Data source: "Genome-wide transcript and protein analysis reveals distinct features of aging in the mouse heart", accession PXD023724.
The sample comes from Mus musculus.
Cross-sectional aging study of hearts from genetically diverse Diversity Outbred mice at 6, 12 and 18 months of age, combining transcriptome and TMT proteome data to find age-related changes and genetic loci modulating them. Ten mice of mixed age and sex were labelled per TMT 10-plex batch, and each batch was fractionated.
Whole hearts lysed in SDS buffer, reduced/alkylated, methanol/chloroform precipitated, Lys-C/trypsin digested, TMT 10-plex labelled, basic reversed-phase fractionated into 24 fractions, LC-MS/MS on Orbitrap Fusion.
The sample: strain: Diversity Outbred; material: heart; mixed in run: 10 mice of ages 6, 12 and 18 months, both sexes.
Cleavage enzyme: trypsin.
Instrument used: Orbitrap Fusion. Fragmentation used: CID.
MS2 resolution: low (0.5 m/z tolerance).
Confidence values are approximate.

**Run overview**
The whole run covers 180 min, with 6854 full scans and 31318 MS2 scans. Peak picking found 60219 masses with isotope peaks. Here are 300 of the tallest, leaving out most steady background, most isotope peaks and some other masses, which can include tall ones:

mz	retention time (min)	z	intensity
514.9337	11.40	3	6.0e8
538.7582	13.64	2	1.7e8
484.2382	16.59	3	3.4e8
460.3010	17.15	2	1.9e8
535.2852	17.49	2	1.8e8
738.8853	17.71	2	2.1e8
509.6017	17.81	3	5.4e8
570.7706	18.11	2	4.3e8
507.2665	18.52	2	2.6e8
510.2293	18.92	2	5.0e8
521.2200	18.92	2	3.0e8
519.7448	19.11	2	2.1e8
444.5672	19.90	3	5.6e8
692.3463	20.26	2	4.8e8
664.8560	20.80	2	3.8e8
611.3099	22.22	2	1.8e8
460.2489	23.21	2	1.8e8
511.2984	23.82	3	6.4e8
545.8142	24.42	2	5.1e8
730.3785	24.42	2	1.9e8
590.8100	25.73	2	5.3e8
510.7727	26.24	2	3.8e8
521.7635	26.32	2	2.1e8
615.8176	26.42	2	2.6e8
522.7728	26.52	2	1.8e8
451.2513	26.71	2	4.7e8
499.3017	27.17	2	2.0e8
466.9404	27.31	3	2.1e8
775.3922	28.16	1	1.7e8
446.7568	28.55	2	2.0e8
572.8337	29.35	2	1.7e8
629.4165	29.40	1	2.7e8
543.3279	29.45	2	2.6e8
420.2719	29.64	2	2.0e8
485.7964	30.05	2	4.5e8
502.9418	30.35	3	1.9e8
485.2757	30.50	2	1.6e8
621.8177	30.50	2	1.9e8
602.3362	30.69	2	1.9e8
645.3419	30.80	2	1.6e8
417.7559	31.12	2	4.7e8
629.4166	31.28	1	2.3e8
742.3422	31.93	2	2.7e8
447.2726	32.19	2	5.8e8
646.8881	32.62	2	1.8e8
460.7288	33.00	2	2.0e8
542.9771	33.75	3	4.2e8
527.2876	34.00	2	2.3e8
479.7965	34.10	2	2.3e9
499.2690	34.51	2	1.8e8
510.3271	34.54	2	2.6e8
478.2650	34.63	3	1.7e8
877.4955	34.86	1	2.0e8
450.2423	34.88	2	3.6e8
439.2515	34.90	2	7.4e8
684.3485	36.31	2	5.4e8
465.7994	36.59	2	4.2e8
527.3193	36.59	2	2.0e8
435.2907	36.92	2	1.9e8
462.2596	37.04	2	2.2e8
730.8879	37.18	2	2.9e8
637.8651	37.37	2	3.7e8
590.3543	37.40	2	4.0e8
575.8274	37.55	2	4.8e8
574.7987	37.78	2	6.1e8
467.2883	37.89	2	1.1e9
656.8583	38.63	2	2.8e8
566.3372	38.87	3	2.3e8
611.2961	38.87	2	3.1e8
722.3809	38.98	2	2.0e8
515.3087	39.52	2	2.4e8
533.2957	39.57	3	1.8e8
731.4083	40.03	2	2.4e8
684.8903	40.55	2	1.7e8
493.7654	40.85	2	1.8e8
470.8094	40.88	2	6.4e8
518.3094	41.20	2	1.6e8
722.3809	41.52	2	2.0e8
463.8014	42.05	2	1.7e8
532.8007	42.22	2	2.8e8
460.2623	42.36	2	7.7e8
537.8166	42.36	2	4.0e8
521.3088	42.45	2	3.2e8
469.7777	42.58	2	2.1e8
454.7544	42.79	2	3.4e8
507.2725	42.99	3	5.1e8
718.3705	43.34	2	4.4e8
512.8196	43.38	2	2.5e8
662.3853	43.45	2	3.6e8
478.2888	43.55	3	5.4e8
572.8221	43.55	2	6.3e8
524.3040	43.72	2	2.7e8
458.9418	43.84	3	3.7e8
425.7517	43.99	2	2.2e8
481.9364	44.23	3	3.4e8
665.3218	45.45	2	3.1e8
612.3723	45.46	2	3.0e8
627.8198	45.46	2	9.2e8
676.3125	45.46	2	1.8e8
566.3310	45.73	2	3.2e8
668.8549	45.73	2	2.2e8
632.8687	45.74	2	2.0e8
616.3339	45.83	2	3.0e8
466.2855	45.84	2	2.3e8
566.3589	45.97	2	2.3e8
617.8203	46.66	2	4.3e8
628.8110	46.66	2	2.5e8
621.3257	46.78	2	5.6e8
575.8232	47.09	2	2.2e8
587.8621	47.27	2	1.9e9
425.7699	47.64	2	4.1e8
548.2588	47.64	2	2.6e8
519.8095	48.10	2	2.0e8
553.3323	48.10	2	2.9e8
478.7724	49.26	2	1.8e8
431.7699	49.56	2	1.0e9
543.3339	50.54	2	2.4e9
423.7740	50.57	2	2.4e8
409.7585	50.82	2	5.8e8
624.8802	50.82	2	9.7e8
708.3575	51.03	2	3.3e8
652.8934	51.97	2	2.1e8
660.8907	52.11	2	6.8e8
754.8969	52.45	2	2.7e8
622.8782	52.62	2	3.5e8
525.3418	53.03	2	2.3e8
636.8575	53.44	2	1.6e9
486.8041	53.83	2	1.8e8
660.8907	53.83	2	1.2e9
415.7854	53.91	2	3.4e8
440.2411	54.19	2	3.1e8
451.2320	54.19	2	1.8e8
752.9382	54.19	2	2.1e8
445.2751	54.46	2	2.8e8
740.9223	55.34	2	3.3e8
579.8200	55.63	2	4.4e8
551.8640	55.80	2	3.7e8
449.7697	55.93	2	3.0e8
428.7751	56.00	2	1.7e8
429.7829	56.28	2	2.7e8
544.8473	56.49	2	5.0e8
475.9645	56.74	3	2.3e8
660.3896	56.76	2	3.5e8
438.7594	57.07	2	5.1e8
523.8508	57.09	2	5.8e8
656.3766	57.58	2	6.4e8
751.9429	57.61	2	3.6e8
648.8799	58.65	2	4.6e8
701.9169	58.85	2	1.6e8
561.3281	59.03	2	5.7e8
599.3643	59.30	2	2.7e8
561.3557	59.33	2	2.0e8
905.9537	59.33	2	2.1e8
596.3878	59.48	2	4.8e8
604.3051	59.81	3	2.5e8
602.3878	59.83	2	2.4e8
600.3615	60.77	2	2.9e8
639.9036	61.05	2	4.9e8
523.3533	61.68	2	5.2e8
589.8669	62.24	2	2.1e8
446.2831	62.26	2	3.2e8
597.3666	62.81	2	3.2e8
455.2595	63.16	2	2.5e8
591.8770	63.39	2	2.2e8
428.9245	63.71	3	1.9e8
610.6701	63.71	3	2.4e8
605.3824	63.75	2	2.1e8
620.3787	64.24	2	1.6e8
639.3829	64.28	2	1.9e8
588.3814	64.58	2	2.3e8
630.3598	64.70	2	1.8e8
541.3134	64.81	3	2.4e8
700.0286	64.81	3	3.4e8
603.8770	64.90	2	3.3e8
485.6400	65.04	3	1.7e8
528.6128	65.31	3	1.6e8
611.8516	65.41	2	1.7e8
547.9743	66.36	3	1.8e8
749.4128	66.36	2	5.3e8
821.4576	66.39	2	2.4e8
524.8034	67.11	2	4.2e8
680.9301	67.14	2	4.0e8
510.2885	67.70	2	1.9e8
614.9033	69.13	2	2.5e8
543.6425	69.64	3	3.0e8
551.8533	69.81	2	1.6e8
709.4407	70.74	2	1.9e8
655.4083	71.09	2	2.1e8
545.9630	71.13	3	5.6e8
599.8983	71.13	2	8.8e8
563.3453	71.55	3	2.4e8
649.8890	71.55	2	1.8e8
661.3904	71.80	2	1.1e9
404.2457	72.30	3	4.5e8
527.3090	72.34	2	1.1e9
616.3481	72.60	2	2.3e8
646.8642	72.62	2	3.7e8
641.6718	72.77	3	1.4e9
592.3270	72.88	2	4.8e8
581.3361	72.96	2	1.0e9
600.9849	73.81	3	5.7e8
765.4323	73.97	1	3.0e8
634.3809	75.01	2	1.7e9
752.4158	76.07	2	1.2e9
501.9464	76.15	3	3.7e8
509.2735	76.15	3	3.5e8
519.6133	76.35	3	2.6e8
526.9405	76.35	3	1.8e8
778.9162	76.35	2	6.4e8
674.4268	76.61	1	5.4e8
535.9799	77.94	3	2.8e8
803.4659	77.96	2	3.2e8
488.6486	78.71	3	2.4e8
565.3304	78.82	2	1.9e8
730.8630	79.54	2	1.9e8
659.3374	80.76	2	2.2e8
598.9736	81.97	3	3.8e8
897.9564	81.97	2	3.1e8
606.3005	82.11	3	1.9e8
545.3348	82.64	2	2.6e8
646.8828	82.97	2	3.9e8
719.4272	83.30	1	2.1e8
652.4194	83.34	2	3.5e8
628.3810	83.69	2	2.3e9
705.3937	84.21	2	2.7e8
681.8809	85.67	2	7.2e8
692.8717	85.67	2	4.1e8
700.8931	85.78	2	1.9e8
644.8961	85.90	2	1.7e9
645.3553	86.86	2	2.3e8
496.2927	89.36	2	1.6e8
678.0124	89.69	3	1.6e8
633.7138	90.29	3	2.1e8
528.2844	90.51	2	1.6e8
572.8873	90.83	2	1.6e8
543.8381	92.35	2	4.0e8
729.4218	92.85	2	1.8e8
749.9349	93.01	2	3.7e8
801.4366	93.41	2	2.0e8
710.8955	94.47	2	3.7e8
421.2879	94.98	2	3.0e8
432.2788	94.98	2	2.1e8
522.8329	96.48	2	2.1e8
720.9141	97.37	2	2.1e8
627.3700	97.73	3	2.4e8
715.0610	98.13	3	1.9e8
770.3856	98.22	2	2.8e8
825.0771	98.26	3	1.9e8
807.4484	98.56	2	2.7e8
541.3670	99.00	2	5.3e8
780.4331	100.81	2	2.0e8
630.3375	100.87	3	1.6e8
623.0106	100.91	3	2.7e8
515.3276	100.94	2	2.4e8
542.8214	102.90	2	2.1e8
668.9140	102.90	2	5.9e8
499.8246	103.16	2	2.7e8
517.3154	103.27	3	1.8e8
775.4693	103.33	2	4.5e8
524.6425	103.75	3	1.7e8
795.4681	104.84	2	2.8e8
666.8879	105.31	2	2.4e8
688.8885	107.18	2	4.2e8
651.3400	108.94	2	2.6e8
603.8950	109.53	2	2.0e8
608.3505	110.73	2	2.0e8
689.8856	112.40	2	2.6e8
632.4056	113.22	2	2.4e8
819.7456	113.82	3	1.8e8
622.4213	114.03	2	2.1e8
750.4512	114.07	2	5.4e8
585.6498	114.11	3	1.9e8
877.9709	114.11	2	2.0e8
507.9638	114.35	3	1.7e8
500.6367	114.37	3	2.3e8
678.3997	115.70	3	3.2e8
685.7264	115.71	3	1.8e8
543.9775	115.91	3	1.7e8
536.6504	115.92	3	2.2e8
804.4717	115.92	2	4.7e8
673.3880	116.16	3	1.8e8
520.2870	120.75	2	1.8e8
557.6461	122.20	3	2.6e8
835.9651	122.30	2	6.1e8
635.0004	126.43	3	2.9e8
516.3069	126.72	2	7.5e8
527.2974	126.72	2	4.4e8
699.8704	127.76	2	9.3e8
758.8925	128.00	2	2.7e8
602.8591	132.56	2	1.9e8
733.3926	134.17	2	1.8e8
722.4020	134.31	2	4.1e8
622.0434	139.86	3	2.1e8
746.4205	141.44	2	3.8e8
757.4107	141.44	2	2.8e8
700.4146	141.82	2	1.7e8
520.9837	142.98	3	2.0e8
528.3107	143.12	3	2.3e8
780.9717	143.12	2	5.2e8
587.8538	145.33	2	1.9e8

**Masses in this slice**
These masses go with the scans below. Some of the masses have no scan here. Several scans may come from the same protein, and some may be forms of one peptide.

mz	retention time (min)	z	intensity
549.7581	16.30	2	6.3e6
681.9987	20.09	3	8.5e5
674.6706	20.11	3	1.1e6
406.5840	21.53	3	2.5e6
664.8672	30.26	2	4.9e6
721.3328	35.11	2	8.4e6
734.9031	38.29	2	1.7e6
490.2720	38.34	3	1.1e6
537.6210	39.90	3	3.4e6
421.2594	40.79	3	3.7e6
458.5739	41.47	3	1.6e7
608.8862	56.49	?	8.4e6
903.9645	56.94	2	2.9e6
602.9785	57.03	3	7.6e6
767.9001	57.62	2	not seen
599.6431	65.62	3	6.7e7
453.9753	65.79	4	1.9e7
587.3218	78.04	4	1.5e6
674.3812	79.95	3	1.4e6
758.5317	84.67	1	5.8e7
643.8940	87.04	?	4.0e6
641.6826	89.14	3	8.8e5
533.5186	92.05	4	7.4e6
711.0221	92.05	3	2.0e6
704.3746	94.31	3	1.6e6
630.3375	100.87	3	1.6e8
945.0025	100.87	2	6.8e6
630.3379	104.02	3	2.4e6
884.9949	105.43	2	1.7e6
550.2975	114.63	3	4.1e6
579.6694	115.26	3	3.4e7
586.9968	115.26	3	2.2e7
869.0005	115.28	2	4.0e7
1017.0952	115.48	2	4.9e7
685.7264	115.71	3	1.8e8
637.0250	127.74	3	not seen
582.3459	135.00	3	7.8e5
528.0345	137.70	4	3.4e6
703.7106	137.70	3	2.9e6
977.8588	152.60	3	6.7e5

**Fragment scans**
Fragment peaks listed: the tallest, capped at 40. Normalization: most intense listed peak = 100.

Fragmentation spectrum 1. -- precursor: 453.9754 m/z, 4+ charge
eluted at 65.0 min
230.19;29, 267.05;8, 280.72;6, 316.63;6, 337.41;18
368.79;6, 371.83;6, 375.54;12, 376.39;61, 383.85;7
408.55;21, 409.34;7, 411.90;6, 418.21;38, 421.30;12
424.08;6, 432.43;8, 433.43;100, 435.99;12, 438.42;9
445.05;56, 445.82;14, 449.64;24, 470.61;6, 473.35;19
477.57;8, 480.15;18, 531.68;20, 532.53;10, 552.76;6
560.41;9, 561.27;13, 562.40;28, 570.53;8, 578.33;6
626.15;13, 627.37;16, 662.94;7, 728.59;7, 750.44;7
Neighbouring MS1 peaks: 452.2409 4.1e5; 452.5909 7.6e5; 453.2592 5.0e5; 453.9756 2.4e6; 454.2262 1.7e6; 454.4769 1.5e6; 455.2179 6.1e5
Candidates:
  [+229.1629]-WGSNELPAEEGK[+229.1629] with a calcium ion in place of two protons (+37.947 Da); the site is not settled: good, 90%
Source protein: Sarcoplasmic/endoplasmic reticulum calcium ATPase 2 (Atp2a2, O55143)
Fragment ions: 376.39 is y1, 421.30 is y6-H2O++ or b5++, 433.43 is y2, 449.64 is precursor-H2O++++, 473.35 is b2, 560.41 is b3, 562.40 is y3, 570.53 is y8++, 627.37 is y9++

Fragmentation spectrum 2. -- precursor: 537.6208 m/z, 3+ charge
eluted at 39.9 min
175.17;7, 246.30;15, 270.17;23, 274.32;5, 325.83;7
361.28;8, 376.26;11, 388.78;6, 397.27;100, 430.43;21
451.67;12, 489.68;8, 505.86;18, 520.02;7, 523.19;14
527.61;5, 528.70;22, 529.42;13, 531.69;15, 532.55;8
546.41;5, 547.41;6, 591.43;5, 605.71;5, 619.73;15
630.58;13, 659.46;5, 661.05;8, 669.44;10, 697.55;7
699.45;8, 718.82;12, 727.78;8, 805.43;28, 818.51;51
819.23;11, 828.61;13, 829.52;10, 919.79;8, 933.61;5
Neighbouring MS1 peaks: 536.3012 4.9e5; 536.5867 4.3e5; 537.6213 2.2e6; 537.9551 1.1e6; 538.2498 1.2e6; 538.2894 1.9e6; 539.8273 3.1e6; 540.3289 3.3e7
Candidates:
  [+229.1629]-RYEDGMTVGVVR: firm, 99%
Source protein: Fibulin-1 (Fbln1, Q08879)
Fragment ions: 175.17 is y1, 274.32 is y2, 397.27 is b4++, 430.43 is y4, 529.42 is y5, 591.43 is b8++, 619.73 is b9++, 630.58 is y6, 669.44 is b10++, 718.82 is b11++, 818.51 is y8, 933.61 is y9

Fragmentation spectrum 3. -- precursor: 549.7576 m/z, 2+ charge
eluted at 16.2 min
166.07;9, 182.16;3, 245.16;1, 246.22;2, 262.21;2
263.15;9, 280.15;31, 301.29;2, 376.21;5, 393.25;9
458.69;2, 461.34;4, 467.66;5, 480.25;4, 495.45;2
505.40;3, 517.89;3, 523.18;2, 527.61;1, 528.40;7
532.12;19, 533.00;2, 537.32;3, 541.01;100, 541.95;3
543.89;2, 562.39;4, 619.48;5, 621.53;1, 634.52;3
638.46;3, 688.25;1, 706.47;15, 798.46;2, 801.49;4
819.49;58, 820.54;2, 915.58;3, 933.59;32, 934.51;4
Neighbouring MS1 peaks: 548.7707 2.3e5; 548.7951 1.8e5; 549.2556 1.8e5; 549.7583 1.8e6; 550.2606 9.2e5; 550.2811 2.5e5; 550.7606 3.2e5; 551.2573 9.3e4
Candidates:
  [+229.1629]-AC[+57.0215]TGSLNM[+15.9949]: firm, 99%
Source protein: Isoform 2 of PDZ and LIM domain protein 5 (Pdlim5, Q8CI51-2) (or a close relative)
Fragment ions: 166.07 is y1, 262.21 is y2-H2O, 263.15 is y2-NH3, 280.15 is y2, 301.29 is b1, 376.21 is y3-NH3, 393.25 is y3, 461.34 is b2, 480.25 is y4, 537.32 is y5, 541.01 is precursor-H2O++, 562.39 is b3, 619.48 is b4, 638.46 is y6, 706.47 is b5, 801.49 is b6-H2O, 819.49 is b6, 820.54 is b6 iso1, 915.58 is b7-H2O, 933.59 is b7, 934.51 is b7 iso1

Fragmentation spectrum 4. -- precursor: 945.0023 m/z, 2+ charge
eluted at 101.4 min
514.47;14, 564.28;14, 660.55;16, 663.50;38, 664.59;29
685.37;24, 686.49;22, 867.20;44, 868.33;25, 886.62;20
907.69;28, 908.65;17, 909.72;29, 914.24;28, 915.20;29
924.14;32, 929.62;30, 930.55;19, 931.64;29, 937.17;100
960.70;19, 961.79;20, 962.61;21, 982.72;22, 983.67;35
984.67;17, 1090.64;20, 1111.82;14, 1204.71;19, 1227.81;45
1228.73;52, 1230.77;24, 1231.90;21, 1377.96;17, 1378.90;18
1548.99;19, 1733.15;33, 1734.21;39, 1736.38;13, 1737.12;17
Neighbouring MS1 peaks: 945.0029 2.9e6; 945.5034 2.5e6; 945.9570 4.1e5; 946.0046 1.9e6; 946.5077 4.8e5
Candidates:
  [+229.1629]-IGIFGQDEDVTSK[+229.1629] with a sodium ion in place of a proton (+21.982 Da) (unlocalised): tentative, 40%
  other: tentative, 60%
Source protein: Sarcoplasmic/endoplasmic reticulum calcium ATPase 2 (Atp2a2, O55143), if the peptide is right
Fragment ions: 564.28 is y3, 660.55 is b4, 663.50 is y4, 907.69 is y6, 908.65 is y6 iso1, 982.72 is b7, 1111.82 is b8

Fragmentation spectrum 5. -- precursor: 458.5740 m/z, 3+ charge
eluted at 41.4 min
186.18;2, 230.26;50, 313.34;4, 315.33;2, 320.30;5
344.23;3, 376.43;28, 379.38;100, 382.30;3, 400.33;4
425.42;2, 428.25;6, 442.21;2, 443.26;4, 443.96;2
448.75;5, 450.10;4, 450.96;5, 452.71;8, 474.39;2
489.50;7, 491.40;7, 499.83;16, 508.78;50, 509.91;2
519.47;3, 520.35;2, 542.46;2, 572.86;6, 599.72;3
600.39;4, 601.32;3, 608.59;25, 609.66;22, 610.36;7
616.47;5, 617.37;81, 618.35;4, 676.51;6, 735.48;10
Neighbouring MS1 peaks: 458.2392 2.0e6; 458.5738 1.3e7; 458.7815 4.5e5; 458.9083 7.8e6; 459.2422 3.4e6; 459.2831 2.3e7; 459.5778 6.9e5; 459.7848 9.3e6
Candidates:
  [+229.1629]-NASDMIDK[+229.1629] and a sodium ion in place of a proton (+21.982 Da), position not fixed by the fragments: fair, 80%
  other: speculative, 20%
Source protein: ATP synthase F(1) complex subunit gamma, mitochondrial (Atp5f1c, Q91VR2), if the peptide is right
Fragment ions: 344.23 is b1, 376.43 is y1, 379.38 is y4++, 452.71 is precursor-H2O+++, 499.83 is b7++, 617.37 is b4, 618.35 is b4 iso1

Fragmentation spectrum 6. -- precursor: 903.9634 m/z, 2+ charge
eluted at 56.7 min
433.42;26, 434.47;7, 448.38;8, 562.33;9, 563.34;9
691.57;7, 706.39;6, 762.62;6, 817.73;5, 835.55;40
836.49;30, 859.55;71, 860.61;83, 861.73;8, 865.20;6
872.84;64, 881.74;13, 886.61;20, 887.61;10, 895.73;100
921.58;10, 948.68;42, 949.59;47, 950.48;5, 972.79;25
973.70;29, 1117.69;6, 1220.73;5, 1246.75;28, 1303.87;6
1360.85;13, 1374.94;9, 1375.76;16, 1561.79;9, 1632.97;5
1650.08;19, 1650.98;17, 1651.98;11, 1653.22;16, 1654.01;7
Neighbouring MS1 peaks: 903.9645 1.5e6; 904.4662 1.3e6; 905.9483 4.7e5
Candidates:
  [+229.1629]-W[+31.9898]GSNELPAEEGK[+229.1629]: good, 90%
Source protein: Sarcoplasmic/endoplasmic reticulum calcium ATPase 2 (Atp2a2, O55143)
Fragment ions: 433.42 is y2, 434.47 is y2 iso1, 448.38 is b1, 562.33 is y3, 691.57 is y4, 706.39 is b4, 762.62 is y5, 817.73 is b5-H2O, 835.55 is b5, 859.55 is y6, 948.68 is b6, 972.79 is y7, 1374.94 is b10

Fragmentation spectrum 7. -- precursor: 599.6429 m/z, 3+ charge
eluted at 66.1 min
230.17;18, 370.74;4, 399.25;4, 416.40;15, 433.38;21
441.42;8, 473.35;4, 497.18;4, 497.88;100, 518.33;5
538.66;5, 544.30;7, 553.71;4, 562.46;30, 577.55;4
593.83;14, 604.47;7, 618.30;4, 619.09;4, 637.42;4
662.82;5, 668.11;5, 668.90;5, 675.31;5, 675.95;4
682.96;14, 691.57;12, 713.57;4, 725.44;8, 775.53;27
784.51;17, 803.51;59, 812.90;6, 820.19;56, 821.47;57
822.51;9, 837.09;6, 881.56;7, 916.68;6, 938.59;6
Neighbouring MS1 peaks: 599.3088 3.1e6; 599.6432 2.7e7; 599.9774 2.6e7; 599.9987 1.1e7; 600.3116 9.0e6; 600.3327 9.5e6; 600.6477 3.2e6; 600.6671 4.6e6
Relative to scan 1, this peptide measures about 15.97 Da lighter. The peaks in common include that scan's b2, y2 and y3.
Candidates:
  [+229.1629]-WGSNELPAEEGK[+229.1629] with a sodium ion in place of a proton (+21.982 Da); the site is not settled: good, 90%
Source protein: Sarcoplasmic/endoplasmic reticulum calcium ATPase 2 (Atp2a2, O55143)
Fragment ions: 416.40 is b1, 433.38 is y2, 441.42 is y6++, 473.35 is b2, 497.88 is y7++, 562.46 is y3, 593.83 is precursor-H2O+++, 691.57 is y11++, 713.57 is y4, 775.53 is a5, 784.51 is y5, 803.51 is b5, 881.56 is y6, 916.68 is b6

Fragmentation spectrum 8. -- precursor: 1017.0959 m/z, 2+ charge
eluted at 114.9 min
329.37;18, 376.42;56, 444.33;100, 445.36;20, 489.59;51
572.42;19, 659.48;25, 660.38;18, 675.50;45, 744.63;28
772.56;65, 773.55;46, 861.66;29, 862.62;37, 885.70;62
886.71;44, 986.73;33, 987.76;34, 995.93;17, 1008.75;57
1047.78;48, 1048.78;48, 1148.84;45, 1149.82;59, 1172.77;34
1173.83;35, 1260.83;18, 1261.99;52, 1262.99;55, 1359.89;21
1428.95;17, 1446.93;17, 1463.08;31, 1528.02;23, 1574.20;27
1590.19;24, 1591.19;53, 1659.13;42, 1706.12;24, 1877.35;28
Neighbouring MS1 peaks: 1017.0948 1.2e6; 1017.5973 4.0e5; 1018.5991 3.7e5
Candidates:
  [+229.1629]-VDQSILTGESVSVIK[+229.1629]: firm, 99%
Source protein: Sarcoplasmic/endoplasmic reticulum calcium ATPase 2 (Atp2a2, O55143) (or a close relative)
Fragment ions: 329.37 is b1, 376.42 is y1, 444.33 is b2, 445.36 is b2 iso1, 489.59 is y2, 572.42 is b3, 659.48 is b4, 675.50 is y4, 744.63 is a5, 772.56 is b5, 861.66 is y6, 885.70 is b6, 886.71 is b6 iso1, 986.73 is b7, 1047.78 is y8, 1148.84 is y9, 1172.77 is b9, 1261.99 is y10, 1428.95 is b12-NH3, 1528.02 is b13-NH3, 1590.19 is y13

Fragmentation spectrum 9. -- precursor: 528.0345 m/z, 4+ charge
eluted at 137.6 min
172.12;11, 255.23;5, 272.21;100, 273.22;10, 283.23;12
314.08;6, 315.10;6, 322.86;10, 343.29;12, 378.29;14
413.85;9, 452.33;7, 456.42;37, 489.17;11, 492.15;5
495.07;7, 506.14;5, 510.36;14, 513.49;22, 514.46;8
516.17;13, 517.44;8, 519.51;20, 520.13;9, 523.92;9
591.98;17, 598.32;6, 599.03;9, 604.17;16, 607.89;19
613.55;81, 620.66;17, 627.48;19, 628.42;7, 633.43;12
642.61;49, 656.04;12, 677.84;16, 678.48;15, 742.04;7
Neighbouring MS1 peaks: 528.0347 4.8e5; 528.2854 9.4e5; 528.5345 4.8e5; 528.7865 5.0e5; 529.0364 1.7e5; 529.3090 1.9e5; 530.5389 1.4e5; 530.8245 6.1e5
Candidates:
  [+229.1629]-LLGNQATFSPIVTVEPR plus a calcium ion in place of two protons (+37.947 Da), site not determined: good, 90%
Source protein: Ankyrin-1 (Ank1, Q02357)
Fragment ions: 255.23 is y2-NH3, 272.21 is y2, 343.29 is b1, 456.42 is b2, 513.49 is b3, 514.46 is b3 iso1, 523.92 is precursor-H2O++++, 591.98 is y10++, 627.48 is b4, 628.42 is b4 iso1, 633.43 is y11-H2O++, 642.61 is y11++, 742.04 is y13++

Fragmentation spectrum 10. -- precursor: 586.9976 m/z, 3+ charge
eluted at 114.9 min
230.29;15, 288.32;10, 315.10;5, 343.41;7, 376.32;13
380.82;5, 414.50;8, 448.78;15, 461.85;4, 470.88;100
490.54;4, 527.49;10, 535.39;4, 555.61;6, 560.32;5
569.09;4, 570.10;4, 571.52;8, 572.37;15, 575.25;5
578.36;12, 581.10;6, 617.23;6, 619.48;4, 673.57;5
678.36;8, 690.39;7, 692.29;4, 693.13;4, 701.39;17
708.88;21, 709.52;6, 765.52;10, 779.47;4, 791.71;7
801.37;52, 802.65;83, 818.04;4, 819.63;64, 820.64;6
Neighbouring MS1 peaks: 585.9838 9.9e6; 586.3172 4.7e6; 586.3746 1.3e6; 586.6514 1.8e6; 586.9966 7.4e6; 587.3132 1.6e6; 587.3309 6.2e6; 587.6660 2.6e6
Candidates: no confident match

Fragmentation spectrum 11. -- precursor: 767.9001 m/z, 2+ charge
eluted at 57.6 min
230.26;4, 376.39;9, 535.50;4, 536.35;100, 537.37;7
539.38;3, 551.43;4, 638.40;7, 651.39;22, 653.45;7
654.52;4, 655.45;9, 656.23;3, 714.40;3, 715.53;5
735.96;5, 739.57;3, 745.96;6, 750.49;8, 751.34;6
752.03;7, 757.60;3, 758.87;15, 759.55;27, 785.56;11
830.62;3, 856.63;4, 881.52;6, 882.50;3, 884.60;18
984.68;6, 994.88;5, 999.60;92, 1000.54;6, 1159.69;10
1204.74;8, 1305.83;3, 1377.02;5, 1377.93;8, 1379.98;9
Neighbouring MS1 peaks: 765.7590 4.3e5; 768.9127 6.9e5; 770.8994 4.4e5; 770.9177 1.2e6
Candidates:
  [+229.1629]-TGYSFVN[+0.9840]C[+57.0215]K[+229.1629]: firm, 99%
Source protein: Elongation factor Ts, mitochondrial (Tsfm, Q9CZR8)
Fragment ions: 376.39 is y1, 536.35 is y2, 537.37 is y2 iso1, 551.43 is b3, 638.40 is b4, 651.39 is y3, 750.49 is y4, 757.60 is a5, 758.87 is precursor-H2O++, 785.56 is b5, 856.63 is a6, 884.60 is b6, 984.68 is y6, 999.60 is b7, 1000.54 is b7 iso1, 1159.69 is b8, 1204.74 is y8

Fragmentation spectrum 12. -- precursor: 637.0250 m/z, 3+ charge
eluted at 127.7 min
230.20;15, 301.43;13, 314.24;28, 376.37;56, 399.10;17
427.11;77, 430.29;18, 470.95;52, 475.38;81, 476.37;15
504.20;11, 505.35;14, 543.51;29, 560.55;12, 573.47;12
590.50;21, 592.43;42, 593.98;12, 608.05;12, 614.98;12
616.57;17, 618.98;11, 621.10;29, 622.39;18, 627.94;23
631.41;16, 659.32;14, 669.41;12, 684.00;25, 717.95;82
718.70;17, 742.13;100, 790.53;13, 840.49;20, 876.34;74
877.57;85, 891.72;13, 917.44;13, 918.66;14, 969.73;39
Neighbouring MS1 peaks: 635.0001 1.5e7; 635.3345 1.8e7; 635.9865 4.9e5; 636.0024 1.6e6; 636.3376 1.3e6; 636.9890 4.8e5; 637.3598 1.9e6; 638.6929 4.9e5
Candidates:
  [+229.1629]-ALELAIEAGAEDVK[+229.1629] plus a sodium ion in place of a proton (+21.982 Da), site not determined: good, 90%
Source protein: Translational activator of cytochrome c oxidase 1 (Taco1, Q8K0Z7)
Fragment ions: 301.43 is b1, 376.37 is y1, 470.95 is y7++, 475.38 is y2, 476.37 is y2 iso1, 543.51 is b3, 573.47 is y3-NH3, 590.50 is y3, 631.41 is precursor-H2O+++, 684.00 is y11++, 717.95 is b12++, 840.49 is b6, 969.73 is b7

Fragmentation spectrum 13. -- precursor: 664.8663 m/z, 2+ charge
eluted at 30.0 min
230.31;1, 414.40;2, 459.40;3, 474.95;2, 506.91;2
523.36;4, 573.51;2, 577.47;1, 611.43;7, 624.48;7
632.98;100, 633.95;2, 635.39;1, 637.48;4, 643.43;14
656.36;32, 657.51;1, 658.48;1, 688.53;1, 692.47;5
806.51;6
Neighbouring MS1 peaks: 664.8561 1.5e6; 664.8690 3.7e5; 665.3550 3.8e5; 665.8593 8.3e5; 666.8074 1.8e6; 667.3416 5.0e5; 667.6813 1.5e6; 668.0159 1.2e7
Candidates:
  [+229.1629]-AIYN[+0.9840]NM[+15.9949]K[+229.1629]: fair, 65%
  other: speculative, 35%
Source protein: Sarcoplasmic/endoplasmic reticulum calcium ATPase 2 (Atp2a2, O55143) (or a close relative), if the peptide is right
Fragment ions: 414.40 is b2, 523.36 is y2, 577.47 is b3, 637.48 is y3, 656.36 is precursor-H2O++, 692.47 is b4, 806.51 is b5

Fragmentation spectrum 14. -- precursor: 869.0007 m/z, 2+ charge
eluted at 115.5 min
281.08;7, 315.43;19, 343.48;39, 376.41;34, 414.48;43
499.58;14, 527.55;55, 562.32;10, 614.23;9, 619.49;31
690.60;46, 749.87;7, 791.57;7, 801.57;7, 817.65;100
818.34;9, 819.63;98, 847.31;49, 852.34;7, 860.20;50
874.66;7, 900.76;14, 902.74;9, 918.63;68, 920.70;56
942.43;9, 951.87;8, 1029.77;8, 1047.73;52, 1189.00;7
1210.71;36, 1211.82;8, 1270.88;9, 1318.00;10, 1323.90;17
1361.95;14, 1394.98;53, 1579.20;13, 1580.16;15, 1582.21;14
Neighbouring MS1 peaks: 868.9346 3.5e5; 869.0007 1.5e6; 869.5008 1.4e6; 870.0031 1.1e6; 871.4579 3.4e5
Candidates:
  [+229.1629]-IALYETPTGWK[+229.1629]: firm, 99%
Source protein: Phosphoglucomutase-1 (Pgm1, Q9D0F9)
Fragment ions: 315.43 is a1, 343.48 is b1, 376.41 is y1, 414.48 is b2, 499.58 is a3, 527.55 is b3, 562.32 is y2, 619.49 is y3, 690.60 is b4, 791.57 is a5, 801.57 is b5-H2O, 817.65 is y5, 819.63 is b5, 860.20 is precursor-H2O++, 900.76 is y6-H2O, 902.74 is b6-H2O, 918.63 is y6, 920.70 is b6, 1029.77 is y7-H2O, 1047.73 is y7, 1210.71 is y8, 1211.82 is y8 iso1, 1323.90 is y9, 1361.95 is b10, 1394.98 is y10

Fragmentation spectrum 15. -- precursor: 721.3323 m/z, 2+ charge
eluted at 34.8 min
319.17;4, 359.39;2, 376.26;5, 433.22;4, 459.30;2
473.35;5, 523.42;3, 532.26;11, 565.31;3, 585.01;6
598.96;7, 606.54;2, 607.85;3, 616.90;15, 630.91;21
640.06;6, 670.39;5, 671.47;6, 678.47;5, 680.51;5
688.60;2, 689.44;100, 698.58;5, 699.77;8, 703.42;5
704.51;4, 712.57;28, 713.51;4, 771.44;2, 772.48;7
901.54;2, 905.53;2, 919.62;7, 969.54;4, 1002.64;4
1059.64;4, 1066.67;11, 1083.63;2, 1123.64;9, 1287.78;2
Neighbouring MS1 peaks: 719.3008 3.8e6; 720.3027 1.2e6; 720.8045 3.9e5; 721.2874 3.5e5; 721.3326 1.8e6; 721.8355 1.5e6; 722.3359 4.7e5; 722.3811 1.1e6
Candidates:
  [+229.1629]-ENPTTFM[+15.9949]GHY: firm, 99%
Source protein: Albumin (Alb, P07724)
Fragment ions: 319.17 is y2, 359.39 is b1, 376.26 is y3, 473.35 is b2, 523.42 is y4, 630.91 is b9++, 670.39 is y5, 671.47 is b4, 712.57 is precursor-H2O++, 771.44 is y6, 772.48 is b5, 901.54 is b6-H2O, 919.62 is b6, 969.54 is y8, 1066.67 is b7, 1083.63 is y9, 1123.64 is b8

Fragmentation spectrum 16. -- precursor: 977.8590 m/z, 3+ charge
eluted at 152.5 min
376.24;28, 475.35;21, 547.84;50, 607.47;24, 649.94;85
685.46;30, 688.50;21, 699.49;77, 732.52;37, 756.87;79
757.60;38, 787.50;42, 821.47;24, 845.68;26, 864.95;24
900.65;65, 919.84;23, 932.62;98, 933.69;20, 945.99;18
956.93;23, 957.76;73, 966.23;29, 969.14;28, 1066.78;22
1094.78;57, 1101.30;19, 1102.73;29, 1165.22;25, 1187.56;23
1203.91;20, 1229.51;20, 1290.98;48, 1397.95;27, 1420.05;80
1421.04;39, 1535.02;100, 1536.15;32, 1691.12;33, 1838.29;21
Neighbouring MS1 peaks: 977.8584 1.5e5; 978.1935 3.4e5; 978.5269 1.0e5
Candidates:
  [+229.1629]-TVEEVLGHFGVN[+0.9840]ESTGLSLEQVK[+229.1629]: firm, 98%
Source protein: Sarcoplasmic/endoplasmic reticulum calcium ATPase 2 (Atp2a2, O55143)
Fragment ions: 376.24 is y1, 475.35 is y2, 547.84 is b8++, 649.94 is b10++, 688.50 is b4, 699.49 is b11++, 732.52 is y4, 756.87 is b12++, 787.50 is b5, 821.47 is b13++, 845.68 is y5, 864.95 is b14++, 900.65 is b6, 919.84 is y15++, 932.62 is y6, 933.69 is y6 iso1, 957.76 is b7, 1066.78 is a8, 1094.78 is b8, 1102.73 is y8, 1165.22 is b20++, 1187.56 is y20++, 1203.91 is y9, 1229.51 is b21++, 1290.98 is y10, 1397.95 is b11, 1420.05 is y11, 1421.04 is y11 iso1, 1535.02 is y12, 1536.15 is y12 iso1, 1691.12 is y14, 1838.29 is y15

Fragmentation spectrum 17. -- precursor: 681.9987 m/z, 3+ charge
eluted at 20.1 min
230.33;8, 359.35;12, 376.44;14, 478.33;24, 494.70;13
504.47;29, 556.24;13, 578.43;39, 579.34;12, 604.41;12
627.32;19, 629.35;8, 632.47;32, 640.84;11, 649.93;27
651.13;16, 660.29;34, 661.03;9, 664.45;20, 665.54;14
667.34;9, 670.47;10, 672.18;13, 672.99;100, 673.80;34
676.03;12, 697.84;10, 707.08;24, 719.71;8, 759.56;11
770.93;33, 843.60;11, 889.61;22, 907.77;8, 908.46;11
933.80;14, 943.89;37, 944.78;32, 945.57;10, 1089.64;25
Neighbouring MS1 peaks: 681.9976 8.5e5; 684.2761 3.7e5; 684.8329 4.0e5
Candidates:
  [+229.1629]-ESGEGAEAEGATAEGAK[+229.1629] plus a sodium ion in place of a proton (+21.982 Da), site not determined: speculative, 35%
  other: fair, 65%
Source protein: Myristoylated alanine-rich C-kinase substrate (Marcks, P26645), if the peptide is right
Fragment ions: 359.35 is b1, 376.44 is y1, 504.47 is y3, 556.24 is b9++, 578.43 is y10++, 604.41 is a4, 632.47 is b4, 707.08 is y13++, 770.93 is b14++, 843.60 is y16++, 889.61 is b7, 933.80 is y8

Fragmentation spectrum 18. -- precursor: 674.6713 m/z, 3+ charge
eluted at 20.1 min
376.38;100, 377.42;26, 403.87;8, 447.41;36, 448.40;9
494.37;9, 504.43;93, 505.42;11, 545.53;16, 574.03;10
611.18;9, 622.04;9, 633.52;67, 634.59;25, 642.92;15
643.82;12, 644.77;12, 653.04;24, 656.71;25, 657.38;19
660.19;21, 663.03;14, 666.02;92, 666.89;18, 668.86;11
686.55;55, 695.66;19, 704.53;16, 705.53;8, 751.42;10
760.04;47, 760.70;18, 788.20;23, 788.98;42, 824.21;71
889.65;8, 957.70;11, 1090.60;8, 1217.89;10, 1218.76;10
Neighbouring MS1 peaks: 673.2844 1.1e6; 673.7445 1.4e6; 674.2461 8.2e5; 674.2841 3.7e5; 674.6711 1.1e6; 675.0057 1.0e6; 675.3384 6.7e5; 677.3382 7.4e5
Candidates:
  [+229.1629]-ESGEGAEAEGATAEGAK[+229.1629]: firm, 99%
Source protein: Myristoylated alanine-rich C-kinase substrate (Marcks, P26645)
Fragment ions: 376.38 is y1, 377.42 is y1 iso1, 447.41 is y2, 448.40 is y2 iso1, 504.43 is y3, 505.42 is y3 iso1, 545.53 is b9++, 574.03 is b10++, 633.52 is y4, 634.59 is y4 iso1, 660.19 is b12++, 668.86 is precursor-H2O+++, 686.55 is b13-H2O++, 695.66 is b13++, 704.53 is y5, 705.53 is y5 iso1, 760.04 is b14++, 760.70 is y14++, 824.21 is b16++, 889.65 is b7

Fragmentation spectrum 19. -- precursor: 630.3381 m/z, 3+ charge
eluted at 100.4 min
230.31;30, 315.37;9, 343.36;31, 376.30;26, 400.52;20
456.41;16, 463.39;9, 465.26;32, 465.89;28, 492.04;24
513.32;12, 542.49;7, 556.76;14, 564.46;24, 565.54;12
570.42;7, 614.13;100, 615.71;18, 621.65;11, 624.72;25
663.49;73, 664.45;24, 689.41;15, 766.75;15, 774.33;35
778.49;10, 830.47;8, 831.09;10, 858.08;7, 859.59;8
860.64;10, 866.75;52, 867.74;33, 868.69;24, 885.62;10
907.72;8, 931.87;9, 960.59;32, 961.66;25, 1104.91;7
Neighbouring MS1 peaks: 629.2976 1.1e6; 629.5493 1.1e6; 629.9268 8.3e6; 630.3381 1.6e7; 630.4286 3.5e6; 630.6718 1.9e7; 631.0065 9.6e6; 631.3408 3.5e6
Candidates:
  [+229.1629]-IGIFGQDEDVTSK[+229.1629] + a sodium ion in place of a proton (+21.982 Da) (site open): good, 90%
Source protein: Sarcoplasmic/endoplasmic reticulum calcium ATPase 2 (Atp2a2, O55143)
Fragment ions: 315.37 is a1, 343.36 is b1, 376.30 is y1, 456.41 is y6-H2O++, 463.39 is y2, 465.26 is y6++, 513.32 is b3, 564.46 is y3, 565.54 is y3 iso1, 614.13 is b9++, 615.71 is y9++, 624.72 is precursor-H2O+++, 663.49 is y4, 664.45 is y4 iso1, 774.33 is y12++, 960.59 is b7

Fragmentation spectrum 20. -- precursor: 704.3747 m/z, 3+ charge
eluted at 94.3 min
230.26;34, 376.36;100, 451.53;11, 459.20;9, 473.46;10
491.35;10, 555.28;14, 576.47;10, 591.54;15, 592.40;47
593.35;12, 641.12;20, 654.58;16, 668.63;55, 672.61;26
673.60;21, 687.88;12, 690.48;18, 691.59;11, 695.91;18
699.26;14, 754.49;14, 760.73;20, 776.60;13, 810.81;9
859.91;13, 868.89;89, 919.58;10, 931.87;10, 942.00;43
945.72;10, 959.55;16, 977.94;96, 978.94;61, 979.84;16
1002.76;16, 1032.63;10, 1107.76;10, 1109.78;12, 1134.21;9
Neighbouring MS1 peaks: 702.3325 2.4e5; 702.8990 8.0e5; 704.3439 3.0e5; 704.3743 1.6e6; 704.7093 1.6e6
Candidates: not identified

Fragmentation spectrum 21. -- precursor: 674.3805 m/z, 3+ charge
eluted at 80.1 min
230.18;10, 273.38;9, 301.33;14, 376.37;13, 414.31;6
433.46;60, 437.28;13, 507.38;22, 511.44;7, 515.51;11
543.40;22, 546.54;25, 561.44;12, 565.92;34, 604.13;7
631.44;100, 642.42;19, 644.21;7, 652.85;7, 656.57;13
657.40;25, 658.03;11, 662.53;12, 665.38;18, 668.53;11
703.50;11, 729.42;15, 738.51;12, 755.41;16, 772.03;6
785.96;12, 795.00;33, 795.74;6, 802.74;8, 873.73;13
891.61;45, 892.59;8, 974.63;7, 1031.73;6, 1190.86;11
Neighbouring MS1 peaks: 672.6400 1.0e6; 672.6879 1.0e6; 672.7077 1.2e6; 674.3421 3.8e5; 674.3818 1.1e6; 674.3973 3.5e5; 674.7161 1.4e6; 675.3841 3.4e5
Candidates:
  [+229.1629]-AM[+15.9949]GVVVATGVN[+0.9840]TEIGK[+229.1629]: good, 95%
Source protein: Sarcoplasmic/endoplasmic reticulum calcium ATPase 2 (Atp2a2, O55143)
Fragment ions: 273.38 is a1, 301.33 is b1, 376.37 is y1, 433.46 is y2, 507.38 is b9-H2O++, 515.51 is y8-H2O++, 546.54 is y3, 565.92 is b10++, 668.53 is precursor-H2O+++, 703.50 is b5, 729.42 is b13-H2O++, 738.51 is b13++, 785.96 is b14-H2O++, 795.00 is b14++, 802.74 is b6, 873.73 is b7 or y6-H2O, 891.61 is y6, 892.59 is y6 iso1, 974.63 is b8, 1031.73 is b9

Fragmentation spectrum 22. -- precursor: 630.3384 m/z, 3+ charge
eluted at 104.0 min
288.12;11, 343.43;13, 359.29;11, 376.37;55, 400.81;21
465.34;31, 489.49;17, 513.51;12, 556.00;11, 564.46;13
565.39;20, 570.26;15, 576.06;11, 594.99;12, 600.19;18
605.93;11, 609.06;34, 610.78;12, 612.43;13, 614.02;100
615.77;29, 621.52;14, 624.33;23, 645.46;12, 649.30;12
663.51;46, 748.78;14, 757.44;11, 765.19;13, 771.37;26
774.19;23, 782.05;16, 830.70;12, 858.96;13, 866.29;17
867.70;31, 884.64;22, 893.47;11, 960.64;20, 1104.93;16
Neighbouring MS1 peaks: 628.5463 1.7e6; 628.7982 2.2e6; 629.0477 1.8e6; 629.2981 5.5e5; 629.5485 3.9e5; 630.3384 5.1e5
Same precursor as scan 19, but 4 min later. The peaks in common include scan 19's b7, b9++, y1, y3, y4, y6++, y9++ and y12++.
Candidates:
  [+229.1629]-IGIFGQDEDVTSK[+229.1629] with a sodium ion in place of a proton (+21.982 Da) (unlocalised): good, 90%
Source protein: Sarcoplasmic/endoplasmic reticulum calcium ATPase 2 (Atp2a2, O55143)
Fragment ions: 343.43 is b1, 359.29 is y1-NH3 or b5++, 376.37 is y1, 400.81 is y5++, 465.34 is y6++, 513.51 is b3, 564.46 is y3, 614.02 is b9++, 615.77 is y9++, 645.46 is y4-H2O, 663.51 is y4, 757.44 is b12++, 774.19 is y12++, 960.64 is b7

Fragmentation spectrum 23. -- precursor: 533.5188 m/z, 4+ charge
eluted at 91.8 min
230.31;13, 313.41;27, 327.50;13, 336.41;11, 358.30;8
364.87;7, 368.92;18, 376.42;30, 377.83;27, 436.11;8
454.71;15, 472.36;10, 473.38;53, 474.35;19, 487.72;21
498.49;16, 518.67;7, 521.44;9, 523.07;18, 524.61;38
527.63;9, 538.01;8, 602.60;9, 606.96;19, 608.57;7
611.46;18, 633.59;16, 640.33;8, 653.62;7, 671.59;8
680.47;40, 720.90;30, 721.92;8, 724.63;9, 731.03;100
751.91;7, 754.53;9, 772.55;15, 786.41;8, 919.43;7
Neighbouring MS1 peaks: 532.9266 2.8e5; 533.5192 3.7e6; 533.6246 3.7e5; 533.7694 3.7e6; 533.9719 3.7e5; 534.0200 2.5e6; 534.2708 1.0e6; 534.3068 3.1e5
Relative to scan 15, this peptide measures about 689.40 Da heavier. Recurring here: that scan's b2, b5 and b6.
Candidates:
  [+229.1629]-ENPTTFMGHYLHEVAR: firm, 99%
Source protein: Albumin (Alb, P07724)
Fragment ions: 473.38 is b2, 521.44 is y13+++, 606.96 is y10++, 611.46 is y5, 680.47 is y11++, 724.63 is y6, 731.03 is y12++, 751.91 is b11-H2O++, 754.53 is b5-H2O, 772.55 is b5, 919.43 is b6

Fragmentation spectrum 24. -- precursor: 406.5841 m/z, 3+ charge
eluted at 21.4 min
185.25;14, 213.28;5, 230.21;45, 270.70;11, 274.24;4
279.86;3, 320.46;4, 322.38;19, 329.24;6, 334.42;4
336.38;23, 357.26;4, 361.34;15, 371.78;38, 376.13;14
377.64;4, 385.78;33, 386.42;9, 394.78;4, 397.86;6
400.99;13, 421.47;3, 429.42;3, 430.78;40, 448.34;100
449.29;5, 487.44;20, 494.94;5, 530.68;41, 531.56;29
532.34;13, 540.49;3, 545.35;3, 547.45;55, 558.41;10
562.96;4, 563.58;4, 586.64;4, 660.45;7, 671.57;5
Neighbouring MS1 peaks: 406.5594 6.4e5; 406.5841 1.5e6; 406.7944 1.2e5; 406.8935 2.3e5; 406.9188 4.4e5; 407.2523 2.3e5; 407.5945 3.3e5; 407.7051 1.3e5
Candidates:
  EK[+229.1629]ALVSSVR: firm, 99%
Source protein: Albumin (Alb, P07724)
Fragment ions: 279.86 is b3++, 336.38 is b4++, 361.34 is y3, 385.78 is b5++, 400.99 is precursor-H2O+++, 429.42 is b6++, 448.34 is y4, 449.29 is y4 iso1, 487.44 is b2, 540.49 is b3-H2O, 547.45 is y5, 558.41 is b3, 660.45 is y6, 671.57 is b4

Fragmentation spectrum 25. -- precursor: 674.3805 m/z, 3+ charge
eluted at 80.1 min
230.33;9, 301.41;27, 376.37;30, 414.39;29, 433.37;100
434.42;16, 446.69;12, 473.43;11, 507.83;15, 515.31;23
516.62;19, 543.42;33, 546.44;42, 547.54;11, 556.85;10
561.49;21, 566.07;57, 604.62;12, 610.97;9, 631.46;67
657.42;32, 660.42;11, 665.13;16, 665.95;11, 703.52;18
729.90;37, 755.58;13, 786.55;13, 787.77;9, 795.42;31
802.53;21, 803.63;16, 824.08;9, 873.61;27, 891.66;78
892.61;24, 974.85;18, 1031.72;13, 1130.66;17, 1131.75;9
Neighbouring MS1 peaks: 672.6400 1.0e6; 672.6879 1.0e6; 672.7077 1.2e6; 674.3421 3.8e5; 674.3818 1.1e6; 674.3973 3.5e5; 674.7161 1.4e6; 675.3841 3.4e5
The same precursor as scan 21 and at about the same time. Shared peaks include scan 21's b6, b9, b10++, b14++, y1, y2, y3 and y6.
Candidates:
  [+229.1629]-AM[+15.9949]GVVVATGVN[+0.9840]TEIGK[+229.1629]: good, 95%
Source protein: Sarcoplasmic/endoplasmic reticulum calcium ATPase 2 (Atp2a2, O55143)
Fragment ions: 301.41 is b1, 376.37 is y1, 433.37 is y2, 434.42 is y2 iso1, 516.62 is b9++, 546.44 is y3, 547.54 is y3 iso1, 566.07 is b10++, 665.13 is b12-H2O++, 703.52 is b5, 795.42 is b14++, 802.53 is b6, 873.61 is b7, 891.66 is y6, 892.61 is y6 iso1, 1031.72 is b9, 1130.66 is b10, 1131.75 is b10 iso1

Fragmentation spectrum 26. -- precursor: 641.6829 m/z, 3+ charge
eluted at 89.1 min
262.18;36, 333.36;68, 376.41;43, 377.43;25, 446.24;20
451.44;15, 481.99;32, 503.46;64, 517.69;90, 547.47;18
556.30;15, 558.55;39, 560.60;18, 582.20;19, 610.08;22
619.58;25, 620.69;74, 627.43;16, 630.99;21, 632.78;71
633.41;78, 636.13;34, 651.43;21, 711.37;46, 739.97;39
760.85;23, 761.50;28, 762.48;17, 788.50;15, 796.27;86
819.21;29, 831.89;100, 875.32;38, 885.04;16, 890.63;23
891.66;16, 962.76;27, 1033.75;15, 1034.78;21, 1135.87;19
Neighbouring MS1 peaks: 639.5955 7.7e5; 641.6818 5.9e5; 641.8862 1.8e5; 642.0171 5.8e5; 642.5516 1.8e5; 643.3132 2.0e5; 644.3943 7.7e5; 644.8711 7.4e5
Candidates:
  [+229.1629]-LNTPPPLAEEEGLASR: firm, 99%
Source protein: Ankyrin-1 (Ank1, Q02357)
Fragment ions: 262.18 is y2, 333.36 is y3, 503.46 is y5, 517.69 is b8++, 558.55 is b3, 582.20 is b9++, 636.13 is precursor-H2O+++, 711.37 is b11++, 761.50 is y7, 762.48 is y7 iso1, 796.27 is b13++, 831.89 is b14++, 875.32 is b15++, 890.63 is y8, 891.66 is y8 iso1, 962.76 is b7, 1033.75 is b8

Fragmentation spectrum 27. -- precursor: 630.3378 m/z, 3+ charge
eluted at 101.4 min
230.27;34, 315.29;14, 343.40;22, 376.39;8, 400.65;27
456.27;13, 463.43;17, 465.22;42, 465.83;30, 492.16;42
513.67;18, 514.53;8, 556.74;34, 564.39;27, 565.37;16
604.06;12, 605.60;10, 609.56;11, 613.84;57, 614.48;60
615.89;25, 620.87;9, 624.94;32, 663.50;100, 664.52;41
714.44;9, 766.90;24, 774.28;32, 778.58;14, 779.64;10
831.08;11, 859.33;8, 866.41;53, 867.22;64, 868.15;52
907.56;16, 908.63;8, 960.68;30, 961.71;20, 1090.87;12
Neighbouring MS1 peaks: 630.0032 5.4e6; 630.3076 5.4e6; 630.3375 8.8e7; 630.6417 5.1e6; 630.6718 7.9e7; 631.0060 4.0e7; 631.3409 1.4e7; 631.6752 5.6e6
Candidates: no reliable match

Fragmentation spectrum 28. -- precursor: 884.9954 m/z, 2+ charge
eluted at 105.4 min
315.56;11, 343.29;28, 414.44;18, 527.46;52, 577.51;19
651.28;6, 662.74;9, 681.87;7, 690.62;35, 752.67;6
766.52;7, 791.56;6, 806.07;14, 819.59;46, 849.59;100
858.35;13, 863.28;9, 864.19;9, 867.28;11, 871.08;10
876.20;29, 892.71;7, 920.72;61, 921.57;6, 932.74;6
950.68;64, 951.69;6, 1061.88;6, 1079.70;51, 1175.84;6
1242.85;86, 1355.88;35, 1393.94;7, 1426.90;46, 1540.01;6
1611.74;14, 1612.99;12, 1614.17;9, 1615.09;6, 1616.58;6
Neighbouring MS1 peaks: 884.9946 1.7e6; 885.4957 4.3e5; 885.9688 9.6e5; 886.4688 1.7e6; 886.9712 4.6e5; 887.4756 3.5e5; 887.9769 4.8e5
Compared with scan 14, this peptide measures about 31.99 Da heavier. Shared peaks include that scan's b1, b2, b3, b4, b5 and b6. Moved by the same mass: that scan's b10 to 1393.94, y5 to 849.59, y6 to 950.68, y7 to 1079.70, y8 to 1242.85.
Candidates:
  [+229.1629]-IALYETPTGW[+31.9898]K[+229.1629]: good, 90%
Source protein: Phosphoglucomutase-1 (Pgm1, Q9D0F9)
Fragment ions: 315.56 is a1, 343.29 is b1, 414.44 is b2, 527.46 is b3, 577.51 is y2-NH3, 690.62 is b4, 752.67 is y4, 791.56 is a5, 819.59 is b5, 849.59 is y5, 876.20 is precursor-H2O++, 892.71 is a6, 920.72 is b6, 921.57 is b6 iso1, 932.74 is y6-H2O, 950.68 is y6, 951.69 is y6 iso1, 1061.88 is y7-H2O, 1079.70 is y7, 1175.84 is b9, 1242.85 is y8, 1355.88 is y9, 1393.94 is b10, 1426.90 is y10

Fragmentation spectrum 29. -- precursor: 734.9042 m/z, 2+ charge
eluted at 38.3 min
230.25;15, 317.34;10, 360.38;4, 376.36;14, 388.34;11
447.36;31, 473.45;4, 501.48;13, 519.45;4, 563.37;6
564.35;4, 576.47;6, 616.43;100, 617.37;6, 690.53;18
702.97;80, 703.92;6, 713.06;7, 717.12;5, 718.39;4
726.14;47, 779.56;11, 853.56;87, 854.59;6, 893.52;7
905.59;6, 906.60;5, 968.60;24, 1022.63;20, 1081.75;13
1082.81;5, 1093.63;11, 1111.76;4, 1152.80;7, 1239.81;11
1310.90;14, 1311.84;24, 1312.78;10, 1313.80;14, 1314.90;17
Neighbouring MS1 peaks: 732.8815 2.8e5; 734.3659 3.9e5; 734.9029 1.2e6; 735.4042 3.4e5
Candidates:
  [+229.1629]-SALDYNEAK[+229.1629]: firm, 99%
Source protein: Sarcoplasmic/endoplasmic reticulum calcium ATPase 2 (Atp2a2, O55143) (or a close relative)
Fragment ions: 317.34 is b1, 360.38 is a2, 376.36 is y1, 388.34 is b2, 447.36 is y2, 473.45 is a3, 501.48 is b3, 576.47 is y3, 616.43 is b4, 617.37 is b4 iso1, 690.53 is y4, 726.14 is precursor-H2O++, 779.56 is b5, 853.56 is y5, 854.59 is y5 iso1, 893.52 is b6, 968.60 is y6, 1022.63 is b7, 1081.75 is y7, 1082.81 is y7 iso1, 1093.63 is b8, 1152.80 is y8

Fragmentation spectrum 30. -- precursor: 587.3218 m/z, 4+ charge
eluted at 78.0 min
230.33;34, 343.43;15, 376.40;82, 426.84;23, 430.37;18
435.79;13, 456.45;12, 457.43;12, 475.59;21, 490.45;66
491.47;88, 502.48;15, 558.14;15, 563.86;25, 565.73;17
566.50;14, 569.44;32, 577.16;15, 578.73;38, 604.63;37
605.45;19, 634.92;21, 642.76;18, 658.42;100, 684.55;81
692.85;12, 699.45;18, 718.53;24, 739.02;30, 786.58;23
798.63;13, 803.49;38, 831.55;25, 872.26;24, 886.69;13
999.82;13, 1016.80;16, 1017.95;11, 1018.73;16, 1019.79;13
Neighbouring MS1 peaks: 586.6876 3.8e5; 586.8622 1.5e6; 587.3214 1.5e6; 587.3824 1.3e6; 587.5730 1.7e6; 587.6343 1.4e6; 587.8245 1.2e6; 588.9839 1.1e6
Candidates:
  [+229.1629]-SIIDQYELREEHLDK[+229.1629]: firm, 99%
Source protein: Beta-taxilin (Txlnb, Q8VBT1)
Fragment ions: 376.40 is y1, 430.37 is b2, 491.47 is y2, 563.86 is y11+++, 569.44 is y7-H2O++, 578.73 is y7++, 604.63 is y3, 605.45 is y3 iso1, 634.92 is y8++, 658.42 is b4, 699.45 is y9++, 739.02 is b10++, 786.58 is b5, 803.49 is b11++, 872.26 is b12++

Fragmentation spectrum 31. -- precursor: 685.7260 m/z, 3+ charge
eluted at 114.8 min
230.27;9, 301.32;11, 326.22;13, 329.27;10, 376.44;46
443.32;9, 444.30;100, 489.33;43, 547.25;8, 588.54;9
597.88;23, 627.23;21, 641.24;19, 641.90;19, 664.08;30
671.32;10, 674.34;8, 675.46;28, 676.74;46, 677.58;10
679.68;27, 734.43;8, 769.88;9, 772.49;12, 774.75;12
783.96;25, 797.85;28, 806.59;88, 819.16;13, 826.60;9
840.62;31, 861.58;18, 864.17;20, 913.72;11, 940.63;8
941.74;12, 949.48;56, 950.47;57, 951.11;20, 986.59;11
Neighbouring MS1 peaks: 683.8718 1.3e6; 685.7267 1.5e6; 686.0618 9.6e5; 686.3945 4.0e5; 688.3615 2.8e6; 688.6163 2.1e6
Compared with scan 8, the neutral mass is about 21.98 Da heavier. Recurring here: that scan's b1, b2, b5, b7, y1, y2, y4 and y6.
Candidates:
  [+229.1629]-VDQSILTGESVSVIK[+229.1629] + a sodium ion in place of a proton (+21.982 Da) (site open): good, 90%
Source protein: Sarcoplasmic/endoplasmic reticulum calcium ATPase 2 (Atp2a2, O55143) (or a close relative)
Fragment ions: 301.32 is a1, 329.27 is b1, 376.44 is y1, 444.30 is b2, 489.33 is y2, 588.54 is y3, 597.88 is b9++, 641.24 is b10++ or b4-H2O, 675.46 is y4, 734.43 is b12++, 772.49 is b5, 783.96 is b13++, 806.59 is y13++, 840.62 is b14++, 861.58 is y6, 864.17 is y14++, 986.59 is b7

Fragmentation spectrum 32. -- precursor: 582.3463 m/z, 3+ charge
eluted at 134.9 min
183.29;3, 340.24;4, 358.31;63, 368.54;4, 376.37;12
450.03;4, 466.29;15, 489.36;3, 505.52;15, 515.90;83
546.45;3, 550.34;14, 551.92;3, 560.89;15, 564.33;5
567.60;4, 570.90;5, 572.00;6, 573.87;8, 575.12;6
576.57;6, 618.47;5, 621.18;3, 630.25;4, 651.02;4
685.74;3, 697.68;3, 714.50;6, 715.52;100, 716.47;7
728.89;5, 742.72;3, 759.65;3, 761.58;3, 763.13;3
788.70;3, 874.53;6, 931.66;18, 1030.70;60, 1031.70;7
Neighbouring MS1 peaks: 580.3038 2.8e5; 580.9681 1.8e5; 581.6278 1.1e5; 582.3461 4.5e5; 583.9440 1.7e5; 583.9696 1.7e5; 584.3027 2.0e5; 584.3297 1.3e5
Candidates:
  [+229.1629]-AMLESIGVPLEK[+229.1629]: firm, 98%
Source protein: Tyrosine--tRNA ligase, cytoplasmic (Yars1, Q91WQ3)
Fragment ions: 358.31 is y1-H2O or y4++, 376.37 is y1, 466.29 is b7++, 505.52 is y2, 515.90 is b8++, 564.33 is b9++, 618.47 is y3, 621.18 is b10++, 715.52 is y4, 716.47 is y4 iso1, 761.58 is b5, 874.53 is b6, 931.66 is b7, 1030.70 is b8, 1031.70 is b8 iso1

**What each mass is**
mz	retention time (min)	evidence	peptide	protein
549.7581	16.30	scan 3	[+229.1629]-AC[+57.0215]TGSLNM[+15.9949]	Pdlim5 (or a close relative)
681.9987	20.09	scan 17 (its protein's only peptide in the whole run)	[+229.1629]-ESGEGAEAEGATAEGAK[+229.1629] with a sodium ion in place of a proton (+21.982 Da); the site is not settled (only a guess)	Marcks, if the peptide is right (rests on one peptide)
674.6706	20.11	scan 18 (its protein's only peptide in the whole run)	[+229.1629]-ESGEGAEAEGATAEGAK[+229.1629]	Marcks (rests on one peptide)
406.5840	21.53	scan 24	EK[+229.1629]ALVSSVR	Alb
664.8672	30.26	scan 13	[+229.1629]-AIYN[+0.9840]NM[+15.9949]K[+229.1629] (uncertain)	Atp2a2 (or a close relative), if the peptide is right
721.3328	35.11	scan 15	[+229.1629]-ENPTTFM[+15.9949]GHY	Alb
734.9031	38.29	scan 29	[+229.1629]-SALDYNEAK[+229.1629]	Atp2a2 (or a close relative)
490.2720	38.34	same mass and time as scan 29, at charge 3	[+229.1629]-SALDYNEAK[+229.1629]	Atp2a2 (or a close relative)
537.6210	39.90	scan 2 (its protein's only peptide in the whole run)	[+229.1629]-RYEDGMTVGVVR	Fbln1 (rests on one peptide)
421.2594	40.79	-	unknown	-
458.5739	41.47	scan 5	[+229.1629]-NASDMIDK[+229.1629] with a sodium ion in place of a proton (+21.982 Da) (unlocalised) (uncertain)	Atp5f1c, if the peptide is right
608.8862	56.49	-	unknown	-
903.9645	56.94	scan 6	[+229.1629]-W[+31.9898]GSNELPAEEGK[+229.1629]	Atp2a2
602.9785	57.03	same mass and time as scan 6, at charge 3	[+229.1629]-W[+31.9898]GSNELPAEEGK[+229.1629]	Atp2a2
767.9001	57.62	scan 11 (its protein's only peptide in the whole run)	[+229.1629]-TGYSFVN[+0.9840]C[+57.0215]K[+229.1629]	Tsfm (rests on one peptide)
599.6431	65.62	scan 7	[+229.1629]-WGSNELPAEEGK[+229.1629] with a sodium ion in place of a proton (+21.982 Da); the site is not settled	Atp2a2
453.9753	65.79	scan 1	[+229.1629]-WGSNELPAEEGK[+229.1629], carrying a calcium ion in place of two protons (+37.947 Da) at an undetermined site	Atp2a2
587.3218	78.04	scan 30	[+229.1629]-SIIDQYELREEHLDK[+229.1629]	Txlnb
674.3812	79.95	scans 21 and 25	[+229.1629]-AM[+15.9949]GVVVATGVN[+0.9840]TEIGK[+229.1629]	Atp2a2
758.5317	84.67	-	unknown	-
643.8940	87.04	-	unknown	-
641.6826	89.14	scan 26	[+229.1629]-LNTPPPLAEEEGLASR	Ank1
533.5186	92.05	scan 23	[+229.1629]-ENPTTFMGHYLHEVAR	Alb
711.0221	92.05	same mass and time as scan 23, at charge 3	[+229.1629]-ENPTTFMGHYLHEVAR	Alb
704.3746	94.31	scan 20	unknown	-
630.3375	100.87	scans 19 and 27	[+229.1629]-IGIFGQDEDVTSK[+229.1629] and a sodium ion in place of a proton (+21.982 Da), position not fixed by the fragments	Atp2a2
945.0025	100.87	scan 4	[+229.1629]-IGIFGQDEDVTSK[+229.1629] with a sodium ion in place of a proton (+21.982 Da); the site is not settled (only a guess)	Atp2a2, if the peptide is right
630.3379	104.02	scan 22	[+229.1629]-IGIFGQDEDVTSK[+229.1629], carrying a sodium ion in place of a proton (+21.982 Da) at an undetermined site	Atp2a2
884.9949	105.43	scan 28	[+229.1629]-IALYETPTGW[+31.9898]K[+229.1629]	Pgm1
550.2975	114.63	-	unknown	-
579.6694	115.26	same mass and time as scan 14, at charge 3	[+229.1629]-IALYETPTGWK[+229.1629]	Pgm1
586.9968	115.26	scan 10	unknown	-
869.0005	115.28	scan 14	[+229.1629]-IALYETPTGWK[+229.1629]	Pgm1
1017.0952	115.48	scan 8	[+229.1629]-VDQSILTGESVSVIK[+229.1629]	Atp2a2 (or a close relative)
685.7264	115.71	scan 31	[+229.1629]-VDQSILTGESVSVIK[+229.1629] with a sodium ion in place of a proton (+21.982 Da); the site is not settled	Atp2a2 (or a close relative)
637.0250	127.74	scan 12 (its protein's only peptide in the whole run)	[+229.1629]-ALELAIEAGAEDVK[+229.1629] and a sodium ion in place of a proton (+21.982 Da), position not fixed by the fragments	Taco1 (rests on one peptide)
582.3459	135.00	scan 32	[+229.1629]-AMLESIGVPLEK[+229.1629]	Yars1
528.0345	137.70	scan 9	[+229.1629]-LLGNQATFSPIVTVEPR with a calcium ion in place of two protons (+37.947 Da); the site is not settled	Ank1
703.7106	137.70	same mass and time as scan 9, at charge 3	[+229.1629]-LLGNQATFSPIVTVEPR and a calcium ion in place of two protons (+37.947 Da), position not fixed by the fragments	Ank1
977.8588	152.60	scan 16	[+229.1629]-TVEEVLGHFGVN[+0.9840]ESTGLSLEQVK[+229.1629]	Atp2a2

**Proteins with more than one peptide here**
- Scans 1, 6, 7, 8, 16, 19, 21, 22, 25, 29 and 31: 6 peptides of Sarcoplasmic/endoplasmic reticulum calcium ATPase 2 (Atp2a2, O55143). These scans cover residues 8-30, 36-47, 175-189, 219-234, 423-431 and 638-650 of its 1044 residues. 2 of the peptides could also come from a close relative. Scans 4 and 13 may belong here too.
- Scans 9 and 26: 2 peptides of Ankyrin-1 (Ank1, Q02357). These scans cover residues 955-970 and 1117-1133 of its 1862 residues.
- Scans 15, 23 and 24: 3 peptides of Albumin (Alb, P07724). These scans cover residues 153-168 and 211-219 of its 608 residues.